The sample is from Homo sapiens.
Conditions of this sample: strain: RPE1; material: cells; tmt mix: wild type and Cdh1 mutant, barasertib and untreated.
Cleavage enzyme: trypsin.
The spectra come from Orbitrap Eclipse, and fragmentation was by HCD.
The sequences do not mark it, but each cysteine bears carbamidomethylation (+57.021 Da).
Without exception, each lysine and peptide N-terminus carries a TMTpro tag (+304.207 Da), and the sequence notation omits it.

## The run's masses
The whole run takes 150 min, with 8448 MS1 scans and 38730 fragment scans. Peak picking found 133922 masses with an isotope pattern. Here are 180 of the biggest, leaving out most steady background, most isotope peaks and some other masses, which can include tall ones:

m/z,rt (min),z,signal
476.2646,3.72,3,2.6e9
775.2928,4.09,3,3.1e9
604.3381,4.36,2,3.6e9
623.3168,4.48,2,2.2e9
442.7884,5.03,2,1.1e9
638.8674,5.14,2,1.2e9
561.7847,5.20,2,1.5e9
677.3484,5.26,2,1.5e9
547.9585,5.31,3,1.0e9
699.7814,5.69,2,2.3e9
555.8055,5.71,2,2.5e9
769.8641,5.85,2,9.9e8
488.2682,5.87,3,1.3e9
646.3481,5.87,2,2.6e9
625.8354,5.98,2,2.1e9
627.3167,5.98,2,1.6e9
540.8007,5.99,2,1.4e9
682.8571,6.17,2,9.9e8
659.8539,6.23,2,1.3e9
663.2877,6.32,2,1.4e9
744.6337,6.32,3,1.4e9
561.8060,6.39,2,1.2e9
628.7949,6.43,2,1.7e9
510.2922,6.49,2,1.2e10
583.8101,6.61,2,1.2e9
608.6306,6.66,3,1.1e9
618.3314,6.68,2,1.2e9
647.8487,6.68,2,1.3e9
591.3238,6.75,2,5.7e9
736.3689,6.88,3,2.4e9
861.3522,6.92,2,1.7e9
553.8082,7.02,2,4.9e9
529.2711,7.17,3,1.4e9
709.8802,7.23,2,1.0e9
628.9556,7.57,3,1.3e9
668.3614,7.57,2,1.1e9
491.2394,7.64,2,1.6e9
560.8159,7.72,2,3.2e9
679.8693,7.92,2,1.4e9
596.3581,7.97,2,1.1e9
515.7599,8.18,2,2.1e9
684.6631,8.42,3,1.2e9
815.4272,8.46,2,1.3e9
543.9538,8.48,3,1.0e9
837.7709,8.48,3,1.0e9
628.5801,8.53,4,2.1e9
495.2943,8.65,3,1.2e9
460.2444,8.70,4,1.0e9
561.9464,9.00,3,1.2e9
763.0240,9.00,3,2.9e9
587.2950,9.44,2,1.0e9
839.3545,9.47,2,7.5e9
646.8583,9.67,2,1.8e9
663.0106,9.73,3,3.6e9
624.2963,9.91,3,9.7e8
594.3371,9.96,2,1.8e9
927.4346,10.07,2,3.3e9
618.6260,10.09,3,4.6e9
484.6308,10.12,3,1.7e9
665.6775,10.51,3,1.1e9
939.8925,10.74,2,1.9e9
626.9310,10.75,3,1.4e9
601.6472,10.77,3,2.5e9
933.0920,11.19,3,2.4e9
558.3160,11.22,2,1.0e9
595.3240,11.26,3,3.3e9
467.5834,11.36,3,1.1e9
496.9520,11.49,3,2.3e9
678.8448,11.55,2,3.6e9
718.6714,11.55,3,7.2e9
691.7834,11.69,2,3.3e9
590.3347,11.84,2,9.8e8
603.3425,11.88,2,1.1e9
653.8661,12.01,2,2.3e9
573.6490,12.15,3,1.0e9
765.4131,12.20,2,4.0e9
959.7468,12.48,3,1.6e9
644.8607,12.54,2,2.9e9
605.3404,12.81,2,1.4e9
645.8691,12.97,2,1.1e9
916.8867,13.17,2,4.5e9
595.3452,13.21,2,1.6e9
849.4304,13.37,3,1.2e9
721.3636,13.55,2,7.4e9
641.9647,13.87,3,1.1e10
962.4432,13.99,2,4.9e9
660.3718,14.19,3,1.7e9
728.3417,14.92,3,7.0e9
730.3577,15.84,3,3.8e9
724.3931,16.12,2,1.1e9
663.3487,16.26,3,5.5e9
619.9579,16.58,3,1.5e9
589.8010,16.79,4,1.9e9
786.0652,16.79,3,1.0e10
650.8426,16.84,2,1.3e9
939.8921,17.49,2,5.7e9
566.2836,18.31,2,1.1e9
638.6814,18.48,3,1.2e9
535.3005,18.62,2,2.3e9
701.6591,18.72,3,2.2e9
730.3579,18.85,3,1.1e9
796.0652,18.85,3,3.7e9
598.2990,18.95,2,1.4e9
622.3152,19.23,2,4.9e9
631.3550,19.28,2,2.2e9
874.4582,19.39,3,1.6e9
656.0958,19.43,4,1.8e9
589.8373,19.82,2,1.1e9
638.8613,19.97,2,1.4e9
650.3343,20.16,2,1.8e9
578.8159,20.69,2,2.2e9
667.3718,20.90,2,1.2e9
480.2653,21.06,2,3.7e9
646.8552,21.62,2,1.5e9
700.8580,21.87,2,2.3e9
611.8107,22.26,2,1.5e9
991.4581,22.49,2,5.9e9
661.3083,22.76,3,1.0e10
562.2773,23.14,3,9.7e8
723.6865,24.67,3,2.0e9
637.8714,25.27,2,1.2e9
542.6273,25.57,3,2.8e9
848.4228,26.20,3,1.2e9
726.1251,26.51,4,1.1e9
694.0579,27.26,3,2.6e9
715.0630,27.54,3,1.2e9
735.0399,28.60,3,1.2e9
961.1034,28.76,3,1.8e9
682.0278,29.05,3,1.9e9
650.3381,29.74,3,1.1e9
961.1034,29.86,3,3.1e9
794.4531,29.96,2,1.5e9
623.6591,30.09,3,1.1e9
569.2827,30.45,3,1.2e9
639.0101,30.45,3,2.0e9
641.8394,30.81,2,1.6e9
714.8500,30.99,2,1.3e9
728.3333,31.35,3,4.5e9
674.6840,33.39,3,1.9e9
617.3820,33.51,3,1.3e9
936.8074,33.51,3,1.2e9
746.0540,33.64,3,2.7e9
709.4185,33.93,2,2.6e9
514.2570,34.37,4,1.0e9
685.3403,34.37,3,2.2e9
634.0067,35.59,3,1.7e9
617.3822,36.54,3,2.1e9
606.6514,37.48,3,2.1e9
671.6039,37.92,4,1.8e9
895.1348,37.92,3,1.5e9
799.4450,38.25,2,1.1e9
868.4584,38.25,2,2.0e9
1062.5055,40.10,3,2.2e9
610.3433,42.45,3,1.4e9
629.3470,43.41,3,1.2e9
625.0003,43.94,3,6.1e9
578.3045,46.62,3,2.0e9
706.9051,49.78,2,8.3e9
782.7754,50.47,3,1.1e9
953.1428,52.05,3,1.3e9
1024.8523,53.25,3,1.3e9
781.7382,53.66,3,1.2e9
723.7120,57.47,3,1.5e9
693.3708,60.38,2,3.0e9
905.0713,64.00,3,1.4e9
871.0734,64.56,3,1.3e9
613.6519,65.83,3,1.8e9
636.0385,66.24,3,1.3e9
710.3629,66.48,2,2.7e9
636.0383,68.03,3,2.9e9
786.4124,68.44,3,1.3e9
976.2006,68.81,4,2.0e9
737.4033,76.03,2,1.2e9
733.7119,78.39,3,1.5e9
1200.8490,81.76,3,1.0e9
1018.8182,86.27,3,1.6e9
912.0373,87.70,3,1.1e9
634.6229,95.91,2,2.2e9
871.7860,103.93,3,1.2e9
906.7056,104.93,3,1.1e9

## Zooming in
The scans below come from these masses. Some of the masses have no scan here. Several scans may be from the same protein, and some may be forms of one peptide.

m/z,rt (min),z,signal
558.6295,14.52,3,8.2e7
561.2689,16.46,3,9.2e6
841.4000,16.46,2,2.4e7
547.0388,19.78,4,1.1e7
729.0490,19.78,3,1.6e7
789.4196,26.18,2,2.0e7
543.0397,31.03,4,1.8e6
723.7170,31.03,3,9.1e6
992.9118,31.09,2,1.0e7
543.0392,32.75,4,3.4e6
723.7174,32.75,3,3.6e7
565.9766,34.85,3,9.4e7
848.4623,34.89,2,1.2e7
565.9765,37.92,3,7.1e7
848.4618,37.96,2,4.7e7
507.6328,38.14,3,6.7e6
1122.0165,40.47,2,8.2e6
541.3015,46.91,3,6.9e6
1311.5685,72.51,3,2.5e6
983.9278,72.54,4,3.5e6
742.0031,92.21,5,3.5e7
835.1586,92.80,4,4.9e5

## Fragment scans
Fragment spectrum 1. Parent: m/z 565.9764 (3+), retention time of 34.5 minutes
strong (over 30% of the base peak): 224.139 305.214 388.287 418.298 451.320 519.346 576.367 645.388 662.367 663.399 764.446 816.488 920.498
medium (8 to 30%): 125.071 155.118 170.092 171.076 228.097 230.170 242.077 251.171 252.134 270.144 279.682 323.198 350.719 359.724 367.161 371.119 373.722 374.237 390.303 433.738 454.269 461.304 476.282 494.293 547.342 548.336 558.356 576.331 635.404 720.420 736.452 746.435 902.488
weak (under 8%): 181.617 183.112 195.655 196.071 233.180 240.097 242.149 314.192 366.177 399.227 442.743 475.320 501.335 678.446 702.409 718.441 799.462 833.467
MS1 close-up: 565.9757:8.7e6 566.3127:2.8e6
Candidate sequences:
1. LTGSTSS(ph)LNK	fairly high, 85%
2. LTGSTS(ph)SLNK	very low, 10%
Ions assigned under the best match: 451.32 -> y1, 418.30 -> b1, 663.40 -> b4, 576.37 -> b3, 645.39 -> b4-H2O, 305.21 -> cleaved tag, 764.45 -> b5, 519.35 -> b2, 920.50 -> b7-H3PO4, 548.34 -> y2-NH3, 746.44 -> b5-H2O, 390.30 -> a1, 635.40 -> a4, 736.45 -> a5, 558.36 -> b3-H2O, 374.24 -> y4-H3PO4^2+, 501.34 -> b2-H2O, 678.45 -> y3, 833.47 -> b6-H2O

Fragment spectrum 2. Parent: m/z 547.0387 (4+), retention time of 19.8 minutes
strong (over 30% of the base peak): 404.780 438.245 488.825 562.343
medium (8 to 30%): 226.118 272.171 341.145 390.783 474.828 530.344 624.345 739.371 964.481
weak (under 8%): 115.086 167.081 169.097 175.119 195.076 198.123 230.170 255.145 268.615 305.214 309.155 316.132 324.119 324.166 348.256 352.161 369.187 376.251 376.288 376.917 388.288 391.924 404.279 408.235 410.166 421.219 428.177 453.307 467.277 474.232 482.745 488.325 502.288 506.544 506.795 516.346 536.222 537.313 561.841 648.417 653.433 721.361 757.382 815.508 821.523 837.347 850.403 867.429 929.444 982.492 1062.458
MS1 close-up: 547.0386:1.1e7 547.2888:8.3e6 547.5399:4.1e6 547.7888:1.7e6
Candidate sequences:
1. AKPAM(ox)PQDSVPS(ph)PR	high, 99%
Ions assigned: 404.78 -> b2^2+, 488.83 -> b4^2+, 438.25 -> y4-H3PO4, 562.34 -> b5^2+, 272.17 -> y2, 739.37 -> y7-H3PO4, 624.35 -> y6-H3PO4, 964.48 -> y9-H3PO4, 226.12 -> int. PQ, 341.15 -> int. PQD, 376.25 -> b1, 536.22 -> y4, 175.12 -> y1, 305.21 -> cleaved tag, 316.13 -> int. PAM(ox), 867.43 -> y8-H3PO4, 482.75 -> y9-H3PO4^2+, 837.35 -> y7, 268.62 -> y4^2+, 169.10 -> int. PA, 255.15 -> y2-NH3, 198.12 -> int. PQ-CO, 453.31 -> b3^2+, 537.31 -> y5-H3PO4, 428.18 -> int. PQDS, 348.26 -> a1, 1062.46 -> y9

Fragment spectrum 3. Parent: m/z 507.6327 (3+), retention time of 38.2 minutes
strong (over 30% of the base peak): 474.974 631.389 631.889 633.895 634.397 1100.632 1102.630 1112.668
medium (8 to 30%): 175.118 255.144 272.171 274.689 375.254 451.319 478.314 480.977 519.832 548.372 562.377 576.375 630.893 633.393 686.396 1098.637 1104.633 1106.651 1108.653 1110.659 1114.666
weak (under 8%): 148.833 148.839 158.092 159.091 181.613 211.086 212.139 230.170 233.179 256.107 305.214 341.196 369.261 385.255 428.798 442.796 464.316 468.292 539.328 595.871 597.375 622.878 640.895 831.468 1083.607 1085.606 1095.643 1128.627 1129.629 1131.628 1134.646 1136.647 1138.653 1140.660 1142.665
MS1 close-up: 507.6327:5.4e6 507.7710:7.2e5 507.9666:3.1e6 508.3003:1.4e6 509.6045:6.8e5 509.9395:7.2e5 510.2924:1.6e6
Candidate sequences:
1. KFAT(ph)LPR	high, 99%
Ions assigned: 474.97 -> p-H3PO4^3+, 255.14 -> y2-NH3, 272.17 -> y2, 175.12 -> y1, 576.38 -> b5-H3PO4^2+, 519.83 -> b4-H3PO4^2+, 686.40 -> y6-H3PO4, 478.31 -> b3^2+, 369.26 -> b1^2+, 385.26 -> y3, 442.80 -> b2^2+, 539.33 -> y5-H3PO4, 305.21 -> cleaved tag, 468.29 -> y4-H3PO4, 158.09 -> y1-NH3

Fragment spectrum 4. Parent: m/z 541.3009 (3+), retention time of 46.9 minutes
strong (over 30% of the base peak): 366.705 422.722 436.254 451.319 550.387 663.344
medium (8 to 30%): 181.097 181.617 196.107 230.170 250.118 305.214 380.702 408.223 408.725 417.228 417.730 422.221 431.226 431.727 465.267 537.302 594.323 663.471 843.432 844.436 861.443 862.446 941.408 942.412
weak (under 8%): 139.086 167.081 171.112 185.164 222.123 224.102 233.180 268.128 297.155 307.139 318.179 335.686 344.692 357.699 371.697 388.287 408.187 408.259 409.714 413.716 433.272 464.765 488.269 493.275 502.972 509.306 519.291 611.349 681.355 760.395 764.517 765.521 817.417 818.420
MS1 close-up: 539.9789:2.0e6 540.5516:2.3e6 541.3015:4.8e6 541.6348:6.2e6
Candidate sequences:
1. MTGS(ph)PTLVK	high, 99%
Ions assigned: 451.32 -> y1, 550.39 -> y2, 436.25 -> b1, 663.34 -> b4-H3PO4, 537.30 -> b2, 663.47 -> y3, 594.32 -> b3, 861.44 -> b6-H3PO4, 305.21 -> cleaved tag, 941.41 -> b6-H2O, 408.26 -> a1, 764.52 -> y4, 519.29 -> b2-H2O, 760.40 -> b5-H3PO4, 509.31 -> a2

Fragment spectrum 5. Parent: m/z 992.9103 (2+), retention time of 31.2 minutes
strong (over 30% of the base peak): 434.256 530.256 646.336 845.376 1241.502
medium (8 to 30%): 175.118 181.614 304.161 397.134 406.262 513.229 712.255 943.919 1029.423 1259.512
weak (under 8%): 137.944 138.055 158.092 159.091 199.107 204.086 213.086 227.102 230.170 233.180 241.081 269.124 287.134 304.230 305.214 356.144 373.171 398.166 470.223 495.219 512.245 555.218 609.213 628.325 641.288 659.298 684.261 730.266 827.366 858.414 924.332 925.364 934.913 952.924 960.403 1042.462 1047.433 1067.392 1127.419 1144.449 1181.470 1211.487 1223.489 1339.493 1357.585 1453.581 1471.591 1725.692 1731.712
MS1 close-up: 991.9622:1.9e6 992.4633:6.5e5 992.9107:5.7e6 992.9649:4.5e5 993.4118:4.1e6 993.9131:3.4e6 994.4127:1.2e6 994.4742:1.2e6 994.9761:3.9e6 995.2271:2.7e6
Candidate sequences:
1. EPDPDS(ph)DWEPEER	high, 99%
Ions assigned: 1241.50 -> y10-H3PO4, 530.26 -> y4, 845.38 -> y6, 434.26 -> b1, 646.34 -> b3, 304.16 -> y2, 175.12 -> y1, 1029.42 -> y8-H3PO4, 513.23 -> y4-NH3, 406.26 -> a1, 943.92 -> p-H3PO4^2+, 1453.58 -> y12-H3PO4, 227.10 -> int. EP, 305.21 -> cleaved tag, 960.40 -> y7, 356.14 -> int. EPE, 659.30 -> y5, 1042.46 -> b7-H3PO4, 213.09 -> int. PD, 287.13 -> y2-NH3, 159.09 -> immonium W, 512.25 -> y4-H2O, 199.11 -> int. EP-CO, 827.37 -> y6-H2O, 641.29 -> y5-H2O, 1144.45 -> y9-H3PO4, 158.09 -> y1-NH3, 858.41 -> b5, 1357.59 -> b9-H3PO4, 628.33 -> b3-H2O

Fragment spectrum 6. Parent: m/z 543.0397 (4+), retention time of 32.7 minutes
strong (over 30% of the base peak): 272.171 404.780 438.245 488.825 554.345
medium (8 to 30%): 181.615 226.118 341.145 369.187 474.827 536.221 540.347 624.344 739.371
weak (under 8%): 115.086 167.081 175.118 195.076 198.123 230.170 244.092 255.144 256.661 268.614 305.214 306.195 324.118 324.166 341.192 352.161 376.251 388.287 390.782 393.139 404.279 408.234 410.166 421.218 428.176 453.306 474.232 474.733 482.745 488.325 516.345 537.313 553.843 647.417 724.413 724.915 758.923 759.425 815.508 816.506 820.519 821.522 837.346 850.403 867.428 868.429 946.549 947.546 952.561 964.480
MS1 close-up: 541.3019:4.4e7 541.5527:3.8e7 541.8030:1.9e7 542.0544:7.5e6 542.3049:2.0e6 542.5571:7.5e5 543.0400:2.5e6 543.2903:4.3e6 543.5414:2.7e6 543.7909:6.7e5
Relative to scan 2, the neutral mass is about 16.00 Da lighter. The peaks in common include that scan's b2^2+, b3^2+, b4^2+, y1, y2, y4, y4^2+ and y7. Shifted by that mass, divided by the ion's charge: scan 2's b5^2+ to 554.35.
Candidate sequences:
1. AKPAMPQDSVPS(ph)PR	high, 99%
Ions assigned: 488.83 -> b4^2+, 438.25 -> y4-H3PO4, 554.35 -> b5^2+, 404.78 -> b2^2+, 272.17 -> y2, 739.37 -> y7-H3PO4, 624.34 -> y6-H3PO4, 341.15 -> int. PQD, 226.12 -> int. PQ, 536.22 -> y4, 376.25 -> b1, 175.12 -> y1, 268.61 -> y4^2+, 964.48 -> y9-H3PO4, 305.21 -> cleaved tag, 198.12 -> int. PQ-CO, 868.43 -> y8-H3PO4 M+1, 482.75 -> y9-H3PO4^2+, 867.43 -> y8-H3PO4, 759.43 -> b9-H2O^2+ M+1, 724.92 -> b8^2+ M+1, 453.31 -> b3^2+, 255.14 -> y2-NH3, 837.35 -> y7, 428.18 -> int. PQDS, 758.92 -> b9-H2O^2+, 244.09 -> int. QD, 537.31 -> y5-H3PO4, 724.41 -> b8^2+, 341.19 -> y3-H3PO4

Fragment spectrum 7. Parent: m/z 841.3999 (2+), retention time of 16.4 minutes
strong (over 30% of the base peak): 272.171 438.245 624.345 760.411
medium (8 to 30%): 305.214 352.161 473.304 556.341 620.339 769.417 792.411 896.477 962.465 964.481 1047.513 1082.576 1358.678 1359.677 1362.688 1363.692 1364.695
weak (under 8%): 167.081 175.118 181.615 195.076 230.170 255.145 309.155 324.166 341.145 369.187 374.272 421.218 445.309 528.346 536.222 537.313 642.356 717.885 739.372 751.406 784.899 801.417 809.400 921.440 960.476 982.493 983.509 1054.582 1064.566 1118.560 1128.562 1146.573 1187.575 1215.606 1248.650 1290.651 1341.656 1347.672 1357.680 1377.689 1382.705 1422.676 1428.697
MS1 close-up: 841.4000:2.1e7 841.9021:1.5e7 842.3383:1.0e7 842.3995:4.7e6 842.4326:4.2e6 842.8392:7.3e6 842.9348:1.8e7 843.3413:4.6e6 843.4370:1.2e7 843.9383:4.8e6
Compared with scan 2, this peptide measures about 503.34 Da lighter. Shared peaks include that scan's y1, y2 and y4.
Candidate sequences:
1. PAM(ox)PQDSVPS(ph)PR	high, 99%
Ions assigned: 438.25 -> y4-H3PO4, 272.17 -> y2, 624.35 -> y6-H3PO4, 964.48 -> y9-H3PO4, 473.30 -> b2, 792.41 -> p-H3PO4^2+, 556.34 -> b3-CH4SO, 620.34 -> b3, 896.48 -> b6-CH4SO, 1047.51 -> b7, 1082.58 -> b8-CH4SO, 305.21 -> cleaved tag, 983.51 -> b7-CH4SO, 175.12 -> y1, 445.31 -> a2, 536.22 -> y4, 255.15 -> y2-NH3, 960.48 -> b6, 1146.57 -> b8, 341.15 -> int. PQD, 809.40 -> p-CH4SO^2+, 374.27 -> a1, 739.37 -> y7-H3PO4, 537.31 -> y5-H3PO4, 1128.56 -> b8-H2O

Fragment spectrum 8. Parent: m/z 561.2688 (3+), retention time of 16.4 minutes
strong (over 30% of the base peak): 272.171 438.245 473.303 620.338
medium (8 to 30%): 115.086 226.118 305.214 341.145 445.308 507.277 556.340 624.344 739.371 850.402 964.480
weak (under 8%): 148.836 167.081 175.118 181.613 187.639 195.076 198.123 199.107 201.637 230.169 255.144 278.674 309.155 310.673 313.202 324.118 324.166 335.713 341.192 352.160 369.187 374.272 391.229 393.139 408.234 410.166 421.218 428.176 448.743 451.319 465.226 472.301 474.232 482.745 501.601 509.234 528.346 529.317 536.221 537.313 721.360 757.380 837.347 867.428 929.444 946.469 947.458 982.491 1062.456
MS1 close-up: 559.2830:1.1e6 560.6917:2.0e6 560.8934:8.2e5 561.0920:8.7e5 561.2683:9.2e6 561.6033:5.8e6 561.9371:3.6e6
The same neutral mass as scan 7, in a different charge state and at about the same time. The peaks in common include that scan's b2, b3, y1, y2 and y4.
Candidate sequences:
1. PAM(ox)PQDSVPS(ph)PR	high, 99%
Ions assigned: 473.30 -> b2, 438.25 -> y4-H3PO4, 620.34 -> b3, 272.17 -> y2, 739.37 -> y7-H3PO4, 624.34 -> y6-H3PO4, 964.48 -> y9-H3PO4, 556.34 -> b3-CH4SO, 445.31 -> a2, 305.21 -> cleaved tag, 226.12 -> int. PQ, 341.15 -> int. PQD, 175.12 -> y1, 536.22 -> y4, 867.43 -> y8-H3PO4, 198.12 -> int. PQ-CO, 482.75 -> y9-H3PO4^2+, 837.35 -> y7, 428.18 -> int. PQDS, 255.14 -> y2-NH3, 537.31 -> y5-H3PO4, 374.27 -> a1, 1062.46 -> y9, 341.19 -> y3-H3PO4

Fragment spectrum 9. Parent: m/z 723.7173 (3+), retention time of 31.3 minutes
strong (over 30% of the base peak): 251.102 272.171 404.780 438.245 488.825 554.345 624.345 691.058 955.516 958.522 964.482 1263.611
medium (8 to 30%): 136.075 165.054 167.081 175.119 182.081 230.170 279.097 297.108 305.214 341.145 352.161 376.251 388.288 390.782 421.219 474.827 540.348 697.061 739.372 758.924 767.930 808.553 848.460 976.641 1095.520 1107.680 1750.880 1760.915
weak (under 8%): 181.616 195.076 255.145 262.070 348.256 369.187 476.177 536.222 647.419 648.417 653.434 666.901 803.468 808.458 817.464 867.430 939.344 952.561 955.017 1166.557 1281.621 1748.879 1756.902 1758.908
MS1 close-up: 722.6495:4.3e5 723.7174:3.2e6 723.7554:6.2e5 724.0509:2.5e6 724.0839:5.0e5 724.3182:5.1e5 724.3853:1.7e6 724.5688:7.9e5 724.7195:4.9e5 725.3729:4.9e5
The same neutral mass as scan 6, in a different charge state. The peaks in common include that scan's b1, b2^2+, b4^2+, b5^2+, y1, y2 and y4.
Candidate sequences:
1. AKPAMPQDSVPS(ph)PR	high, 99%
Ions assigned: 691.06 -> p-H3PO4^3+, 272.17 -> y2, 438.25 -> y4-H3PO4, 624.35 -> y6-H3PO4, 1263.61 -> y12-H3PO4, 554.35 -> b5^2+, 964.48 -> y9-H3PO4, 488.83 -> b4^2+, 404.78 -> b2^2+, 175.12 -> y1, 376.25 -> b1, 767.93 -> b9^2+, 305.21 -> cleaved tag, 758.92 -> b9-H2O^2+, 1107.68 -> b5, 739.37 -> y7-H3PO4, 341.15 -> int. PQD, 808.55 -> b2, 1095.52 -> y10-H3PO4, 848.46 -> y13-H3PO4^2+, 976.64 -> b4, 666.90 -> b7^2+, 817.46 -> b10^2+, 255.15 -> y2-NH3, 808.46 -> b10-H2O^2+, 536.22 -> y4, 348.26 -> a1, 1166.56 -> y11-H3PO4, 867.43 -> y8-H3PO4

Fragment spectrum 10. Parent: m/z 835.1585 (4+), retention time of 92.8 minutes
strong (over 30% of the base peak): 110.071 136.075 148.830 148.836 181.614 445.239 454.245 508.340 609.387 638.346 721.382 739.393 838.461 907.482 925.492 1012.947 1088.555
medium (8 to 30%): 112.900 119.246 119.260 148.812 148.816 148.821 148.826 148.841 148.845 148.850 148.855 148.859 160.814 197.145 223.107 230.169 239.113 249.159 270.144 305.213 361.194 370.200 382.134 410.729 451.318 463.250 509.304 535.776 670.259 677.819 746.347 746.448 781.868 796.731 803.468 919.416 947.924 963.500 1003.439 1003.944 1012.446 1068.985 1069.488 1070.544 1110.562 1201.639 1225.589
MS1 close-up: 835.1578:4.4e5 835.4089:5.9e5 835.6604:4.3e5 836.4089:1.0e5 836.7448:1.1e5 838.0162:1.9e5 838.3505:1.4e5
Candidate sequences:
1. GFETVSYLLEGGSMAHEDFCGHTGK	high, 99%
Ions assigned: 907.48 -> b6-H2O, 136.08 -> immonium Y, 739.39 -> b4, 508.34 -> y2, 638.35 -> b3, 925.49 -> b6, 110.07 -> immonium H, 609.39 -> y3, 838.46 -> b5, 1088.56 -> b7, 721.38 -> b4-H2O, 947.92 -> y15^2+, 1070.54 -> b7-H2O, 463.25 -> int. VSYL, 746.35 -> y10^2+, 451.32 -> y1, 509.30 -> b2, 1201.64 -> b8, 1003.94 -> y16-H2O^2+ M+1, 781.87 -> y11^2+, 803.47 -> y5, 1069.49 -> y17^2+ M+1, 239.11 -> int. HT, 919.42 -> y14^2+, 1012.45 -> y16^2+, 1225.59 -> y8, 963.50 -> y6, 746.45 -> y4, 1068.99 -> y17^2+, 1003.44 -> y16-H2O^2+, 382.13 -> int. HED, 1110.56 -> y7, 305.21 -> cleaved tag, 677.82 -> y9^2+

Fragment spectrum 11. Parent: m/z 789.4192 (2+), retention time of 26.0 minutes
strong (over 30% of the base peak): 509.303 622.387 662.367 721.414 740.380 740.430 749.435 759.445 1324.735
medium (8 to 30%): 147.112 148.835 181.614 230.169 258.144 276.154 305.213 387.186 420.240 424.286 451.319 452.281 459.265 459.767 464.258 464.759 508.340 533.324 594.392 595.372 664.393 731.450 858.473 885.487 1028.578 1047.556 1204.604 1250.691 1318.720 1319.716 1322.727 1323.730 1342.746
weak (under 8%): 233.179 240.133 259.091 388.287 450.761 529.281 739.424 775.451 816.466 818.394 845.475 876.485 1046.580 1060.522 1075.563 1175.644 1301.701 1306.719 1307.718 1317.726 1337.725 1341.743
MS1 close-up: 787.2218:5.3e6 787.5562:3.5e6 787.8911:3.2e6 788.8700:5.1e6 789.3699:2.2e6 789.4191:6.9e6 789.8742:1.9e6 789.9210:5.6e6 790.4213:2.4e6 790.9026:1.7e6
Candidate sequences:
1. FGLHGS(ph)SGK	high, 98%
Ions assigned: 740.43 -> p-H3PO4^2+, 721.41 -> y5-H3PO4, 509.30 -> b2, 622.39 -> b3, 759.45 -> b4, 594.39 -> a3, 452.28 -> b1, 858.47 -> y6-H3PO4, 305.21 -> cleaved tag, 731.45 -> a4, 595.37 -> y3, 1028.58 -> y8-H3PO4, 451.32 -> y1, 664.39 -> y4-H3PO4, 424.29 -> a1, 885.49 -> b6-H3PO4, 508.34 -> y2, 816.47 -> b5

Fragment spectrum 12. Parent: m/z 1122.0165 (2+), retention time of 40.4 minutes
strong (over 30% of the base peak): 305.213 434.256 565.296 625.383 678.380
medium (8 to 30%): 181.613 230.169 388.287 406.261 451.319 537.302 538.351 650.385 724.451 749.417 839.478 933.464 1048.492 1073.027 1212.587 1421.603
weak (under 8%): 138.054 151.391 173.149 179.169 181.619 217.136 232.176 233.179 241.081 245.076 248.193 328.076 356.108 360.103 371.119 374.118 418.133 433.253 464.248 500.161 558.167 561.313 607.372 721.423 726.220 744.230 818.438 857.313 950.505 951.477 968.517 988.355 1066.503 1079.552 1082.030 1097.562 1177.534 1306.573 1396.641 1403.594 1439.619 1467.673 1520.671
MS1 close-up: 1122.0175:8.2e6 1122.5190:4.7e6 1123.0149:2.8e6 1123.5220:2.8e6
Candidate sequences:
1. EMLAS(ph)DDEEDVSSK	high, 99%
Ions assigned: 434.26 -> b1, 565.30 -> b2, 678.38 -> b3, 625.38 -> y3, 305.21 -> cleaved tag, 538.35 -> y2, 451.32 -> y1, 724.45 -> y4, 406.26 -> a1, 1421.60 -> b10-H3PO4, 650.39 -> a3, 749.42 -> b4, 537.30 -> a2, 1048.49 -> b7-H3PO4, 933.46 -> b6-H3PO4, 1073.03 -> p-H3PO4^2+, 839.48 -> y5, 1212.59 -> y8, 1177.53 -> b8-H3PO4, 1097.56 -> y7, 818.44 -> b5-H3PO4, 968.52 -> y6, 1467.67 -> y11-H3PO4, 1520.67 -> b11-H3PO4, 1079.55 -> y7-H2O, 1306.57 -> b9-H3PO4, 1396.64 -> y10-H3PO4, 374.12 -> int. DEE, 245.08 -> int. DE, 356.11 -> int. DEE-H2O, 607.37 -> y3-H2O, 950.51 -> y6-H2O, 721.42 -> a4, 360.10 -> int. DDE

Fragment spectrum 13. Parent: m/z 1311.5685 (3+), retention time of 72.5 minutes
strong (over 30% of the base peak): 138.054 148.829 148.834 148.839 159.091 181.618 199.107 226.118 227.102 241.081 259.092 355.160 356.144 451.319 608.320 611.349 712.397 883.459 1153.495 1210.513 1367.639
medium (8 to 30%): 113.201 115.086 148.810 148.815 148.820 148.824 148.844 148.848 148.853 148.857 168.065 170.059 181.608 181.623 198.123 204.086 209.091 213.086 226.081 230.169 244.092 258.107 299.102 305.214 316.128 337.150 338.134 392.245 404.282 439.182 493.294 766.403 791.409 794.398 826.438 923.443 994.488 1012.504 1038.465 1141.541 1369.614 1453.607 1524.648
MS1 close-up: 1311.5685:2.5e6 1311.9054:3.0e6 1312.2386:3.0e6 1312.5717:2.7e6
Candidate sequences:
1. STDWEDDGWGAWEENEPQEPEEEGNTCK	high, 99%
Ions assigned: 608.32 -> b3, 451.32 -> y1, 355.16 -> int. EPQ, 159.09 -> immonium W, 611.35 -> y2, 1367.64 -> y9, 883.46 -> y5, 712.40 -> y3, 1210.51 -> b8, 356.14 -> int. EPE, 1153.50 -> b7, 338.13 -> int. EPE-H2O, 392.25 -> b1, 1012.50 -> y6, 1038.47 -> b6, 305.21 -> cleaved tag, 794.40 -> b4, 1141.54 -> y7, 337.15 -> int. EPQ-H2O, 923.44 -> b5, 1524.65 -> b11, 1453.61 -> b10, 826.44 -> y4, 994.49 -> y6-H2O, 766.40 -> a4, 493.29 -> b2

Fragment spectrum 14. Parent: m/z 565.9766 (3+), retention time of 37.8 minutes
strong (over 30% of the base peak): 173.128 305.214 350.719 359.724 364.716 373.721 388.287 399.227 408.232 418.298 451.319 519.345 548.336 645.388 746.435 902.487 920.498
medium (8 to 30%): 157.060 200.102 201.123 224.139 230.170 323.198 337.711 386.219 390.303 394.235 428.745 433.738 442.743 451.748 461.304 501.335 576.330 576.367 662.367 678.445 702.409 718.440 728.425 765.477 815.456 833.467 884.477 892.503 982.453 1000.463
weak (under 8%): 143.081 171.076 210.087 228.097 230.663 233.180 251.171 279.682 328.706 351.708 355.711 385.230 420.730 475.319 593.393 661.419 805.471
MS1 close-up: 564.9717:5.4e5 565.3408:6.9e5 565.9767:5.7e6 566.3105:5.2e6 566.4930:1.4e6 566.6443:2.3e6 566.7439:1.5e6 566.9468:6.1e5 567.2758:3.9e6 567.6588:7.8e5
Same precursor as scan 1, but 3 min later. A modification may sit on another residue here, which would move the fragments between the two sites. Shared peaks include scan 1's b1, b2, b3, y1 and y3.
Candidate sequences:
1. LTGS(ph)TSSLNK	fairly high, 95%
Ions assigned: 451.32 -> y1, 418.30 -> b1, 519.35 -> b2, 305.21 -> cleaved tag, 645.39 -> b4-H3PO4, 548.34 -> y2-NH3, 920.50 -> b7-H3PO4, 746.44 -> b5-H3PO4, 576.37 -> b3, 678.45 -> y3, 833.47 -> b6-H3PO4, 390.30 -> a1, 765.48 -> y4, 501.34 -> b2-H2O, 1000.46 -> b7-H2O, 661.42 -> y3-NH3

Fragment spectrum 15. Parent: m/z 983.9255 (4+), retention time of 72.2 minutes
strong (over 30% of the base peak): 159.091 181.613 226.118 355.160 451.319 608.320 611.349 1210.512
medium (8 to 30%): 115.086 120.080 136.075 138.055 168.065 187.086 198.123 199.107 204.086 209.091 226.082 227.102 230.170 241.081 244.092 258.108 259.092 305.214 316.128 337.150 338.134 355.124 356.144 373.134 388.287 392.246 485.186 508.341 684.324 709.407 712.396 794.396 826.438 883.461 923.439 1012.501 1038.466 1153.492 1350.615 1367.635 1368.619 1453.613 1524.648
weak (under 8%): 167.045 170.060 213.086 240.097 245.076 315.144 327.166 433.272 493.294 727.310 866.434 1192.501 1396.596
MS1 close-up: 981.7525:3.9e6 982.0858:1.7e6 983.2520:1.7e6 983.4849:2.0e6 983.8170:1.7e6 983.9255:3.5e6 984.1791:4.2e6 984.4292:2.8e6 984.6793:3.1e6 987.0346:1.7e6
Same neutral mass as scan 13, in a different charge state and at about the same time. The peaks in common include scan 13's b11, y1, y2, y3, y4, y5, y6 and y9.
Candidate sequences:
1. STDWEDDGWGAWEENEPQEPEEEGNTCK	high, 99%
Ions assigned: 159.09 -> immonium W, 451.32 -> y1, 608.32 -> b3, 355.16 -> int. EPQ, 226.12 -> int. PQ, 611.35 -> y2, 1210.51 -> b8, 241.08 -> int. EE-H2O, 883.46 -> y5, 794.40 -> b4, 1153.49 -> b7, 227.10 -> int. EP, 305.21 -> cleaved tag, 923.44 -> b5, 712.40 -> y3, 1367.64 -> y9, 259.09 -> int. EE, 356.14 -> int. EPE, 1038.47 -> b6, 392.25 -> b1, 244.09 -> int. EN, 338.13 -> int. EPE-H2O, 199.11 -> int. EP-CO, 258.11 -> int. QE, 337.15 -> int. EPQ-H2O, 355.12 -> int. EEN-H2O, 226.08 -> int. EN-H2O, 198.12 -> int. PQ-CO, 1012.50 -> y6, 485.19 -> int. EPEE, 316.13 -> int. WE, 1350.62 -> y9-NH3, 684.32 -> y9^2+, 1453.61 -> b10, 373.13 -> int. EEN, 209.09 -> int. EP-H2O, 1524.65 -> b11, 826.44 -> y4, 245.08 -> int. ED, 1396.60 -> b9, 493.29 -> b2, 1192.50 -> b8-H2O, 240.10 -> int. QE-H2O, 315.14 -> int. WGA, 866.43 -> y5-NH3

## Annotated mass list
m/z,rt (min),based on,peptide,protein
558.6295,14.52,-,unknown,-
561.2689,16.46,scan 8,PAM(ox)PQDSVPS(ph)PR,ACLY
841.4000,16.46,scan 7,PAM(ox)PQDSVPS(ph)PR,ACLY
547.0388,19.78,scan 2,AKPAM(ox)PQDSVPS(ph)PR,ACLY
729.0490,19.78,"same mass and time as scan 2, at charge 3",AKPAM(ox)PQDSVPS(ph)PR,ACLY
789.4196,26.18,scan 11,FGLHGS(ph)SGK,a variant or close relative of EXOC1
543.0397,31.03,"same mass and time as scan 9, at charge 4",AKPAMPQDSVPS(ph)PR,ACLY
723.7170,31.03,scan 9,AKPAMPQDSVPS(ph)PR,ACLY
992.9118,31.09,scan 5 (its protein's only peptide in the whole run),EPDPDS(ph)DWEPEER,NGRN (rests on one peptide)
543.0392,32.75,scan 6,AKPAMPQDSVPS(ph)PR,ACLY
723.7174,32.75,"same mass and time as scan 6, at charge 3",AKPAMPQDSVPS(ph)PR,ACLY
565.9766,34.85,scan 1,LTGSTSS(ph)LNK (site uncertain),EXOC1
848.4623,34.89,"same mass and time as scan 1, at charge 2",LTGSTSS(ph)LNK (site uncertain),EXOC1
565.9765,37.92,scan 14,LTGS(ph)TSSLNK,EXOC1
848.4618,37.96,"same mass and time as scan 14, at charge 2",LTGS(ph)TSSLNK,EXOC1
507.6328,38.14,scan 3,KFAT(ph)LPR,EXOC1 (or a close relative)
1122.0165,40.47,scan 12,EMLAS(ph)DDEEDVSSK,NEXN
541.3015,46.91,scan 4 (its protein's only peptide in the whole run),MTGS(ph)PTLVK,FOXP4 (rests on one peptide)
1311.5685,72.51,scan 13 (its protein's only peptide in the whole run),STDWEDDGWGAWEENEPQEPEEEGNTCK,RAB3GAP2 (rests on one peptide)
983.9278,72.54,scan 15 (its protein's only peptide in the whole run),STDWEDDGWGAWEENEPQEPEEEGNTCK,RAB3GAP2 (rests on one peptide)
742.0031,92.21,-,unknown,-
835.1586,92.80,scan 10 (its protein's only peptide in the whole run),GFETVSYLLEGGSMAHEDFCGHTGK,PIR (rests on one peptide)

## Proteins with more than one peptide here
- Scans 1, 3, 11 and 14: 3 peptides of Exocyst complex component 1 (EXOC1, Q9NV70) or of its close relatives.
- Scans 2, 6, 7, 8 and 9: 2 peptides of ATP-citrate synthase (ACLY, P53396). These scans cover residues 470-483 of its 1101 residues.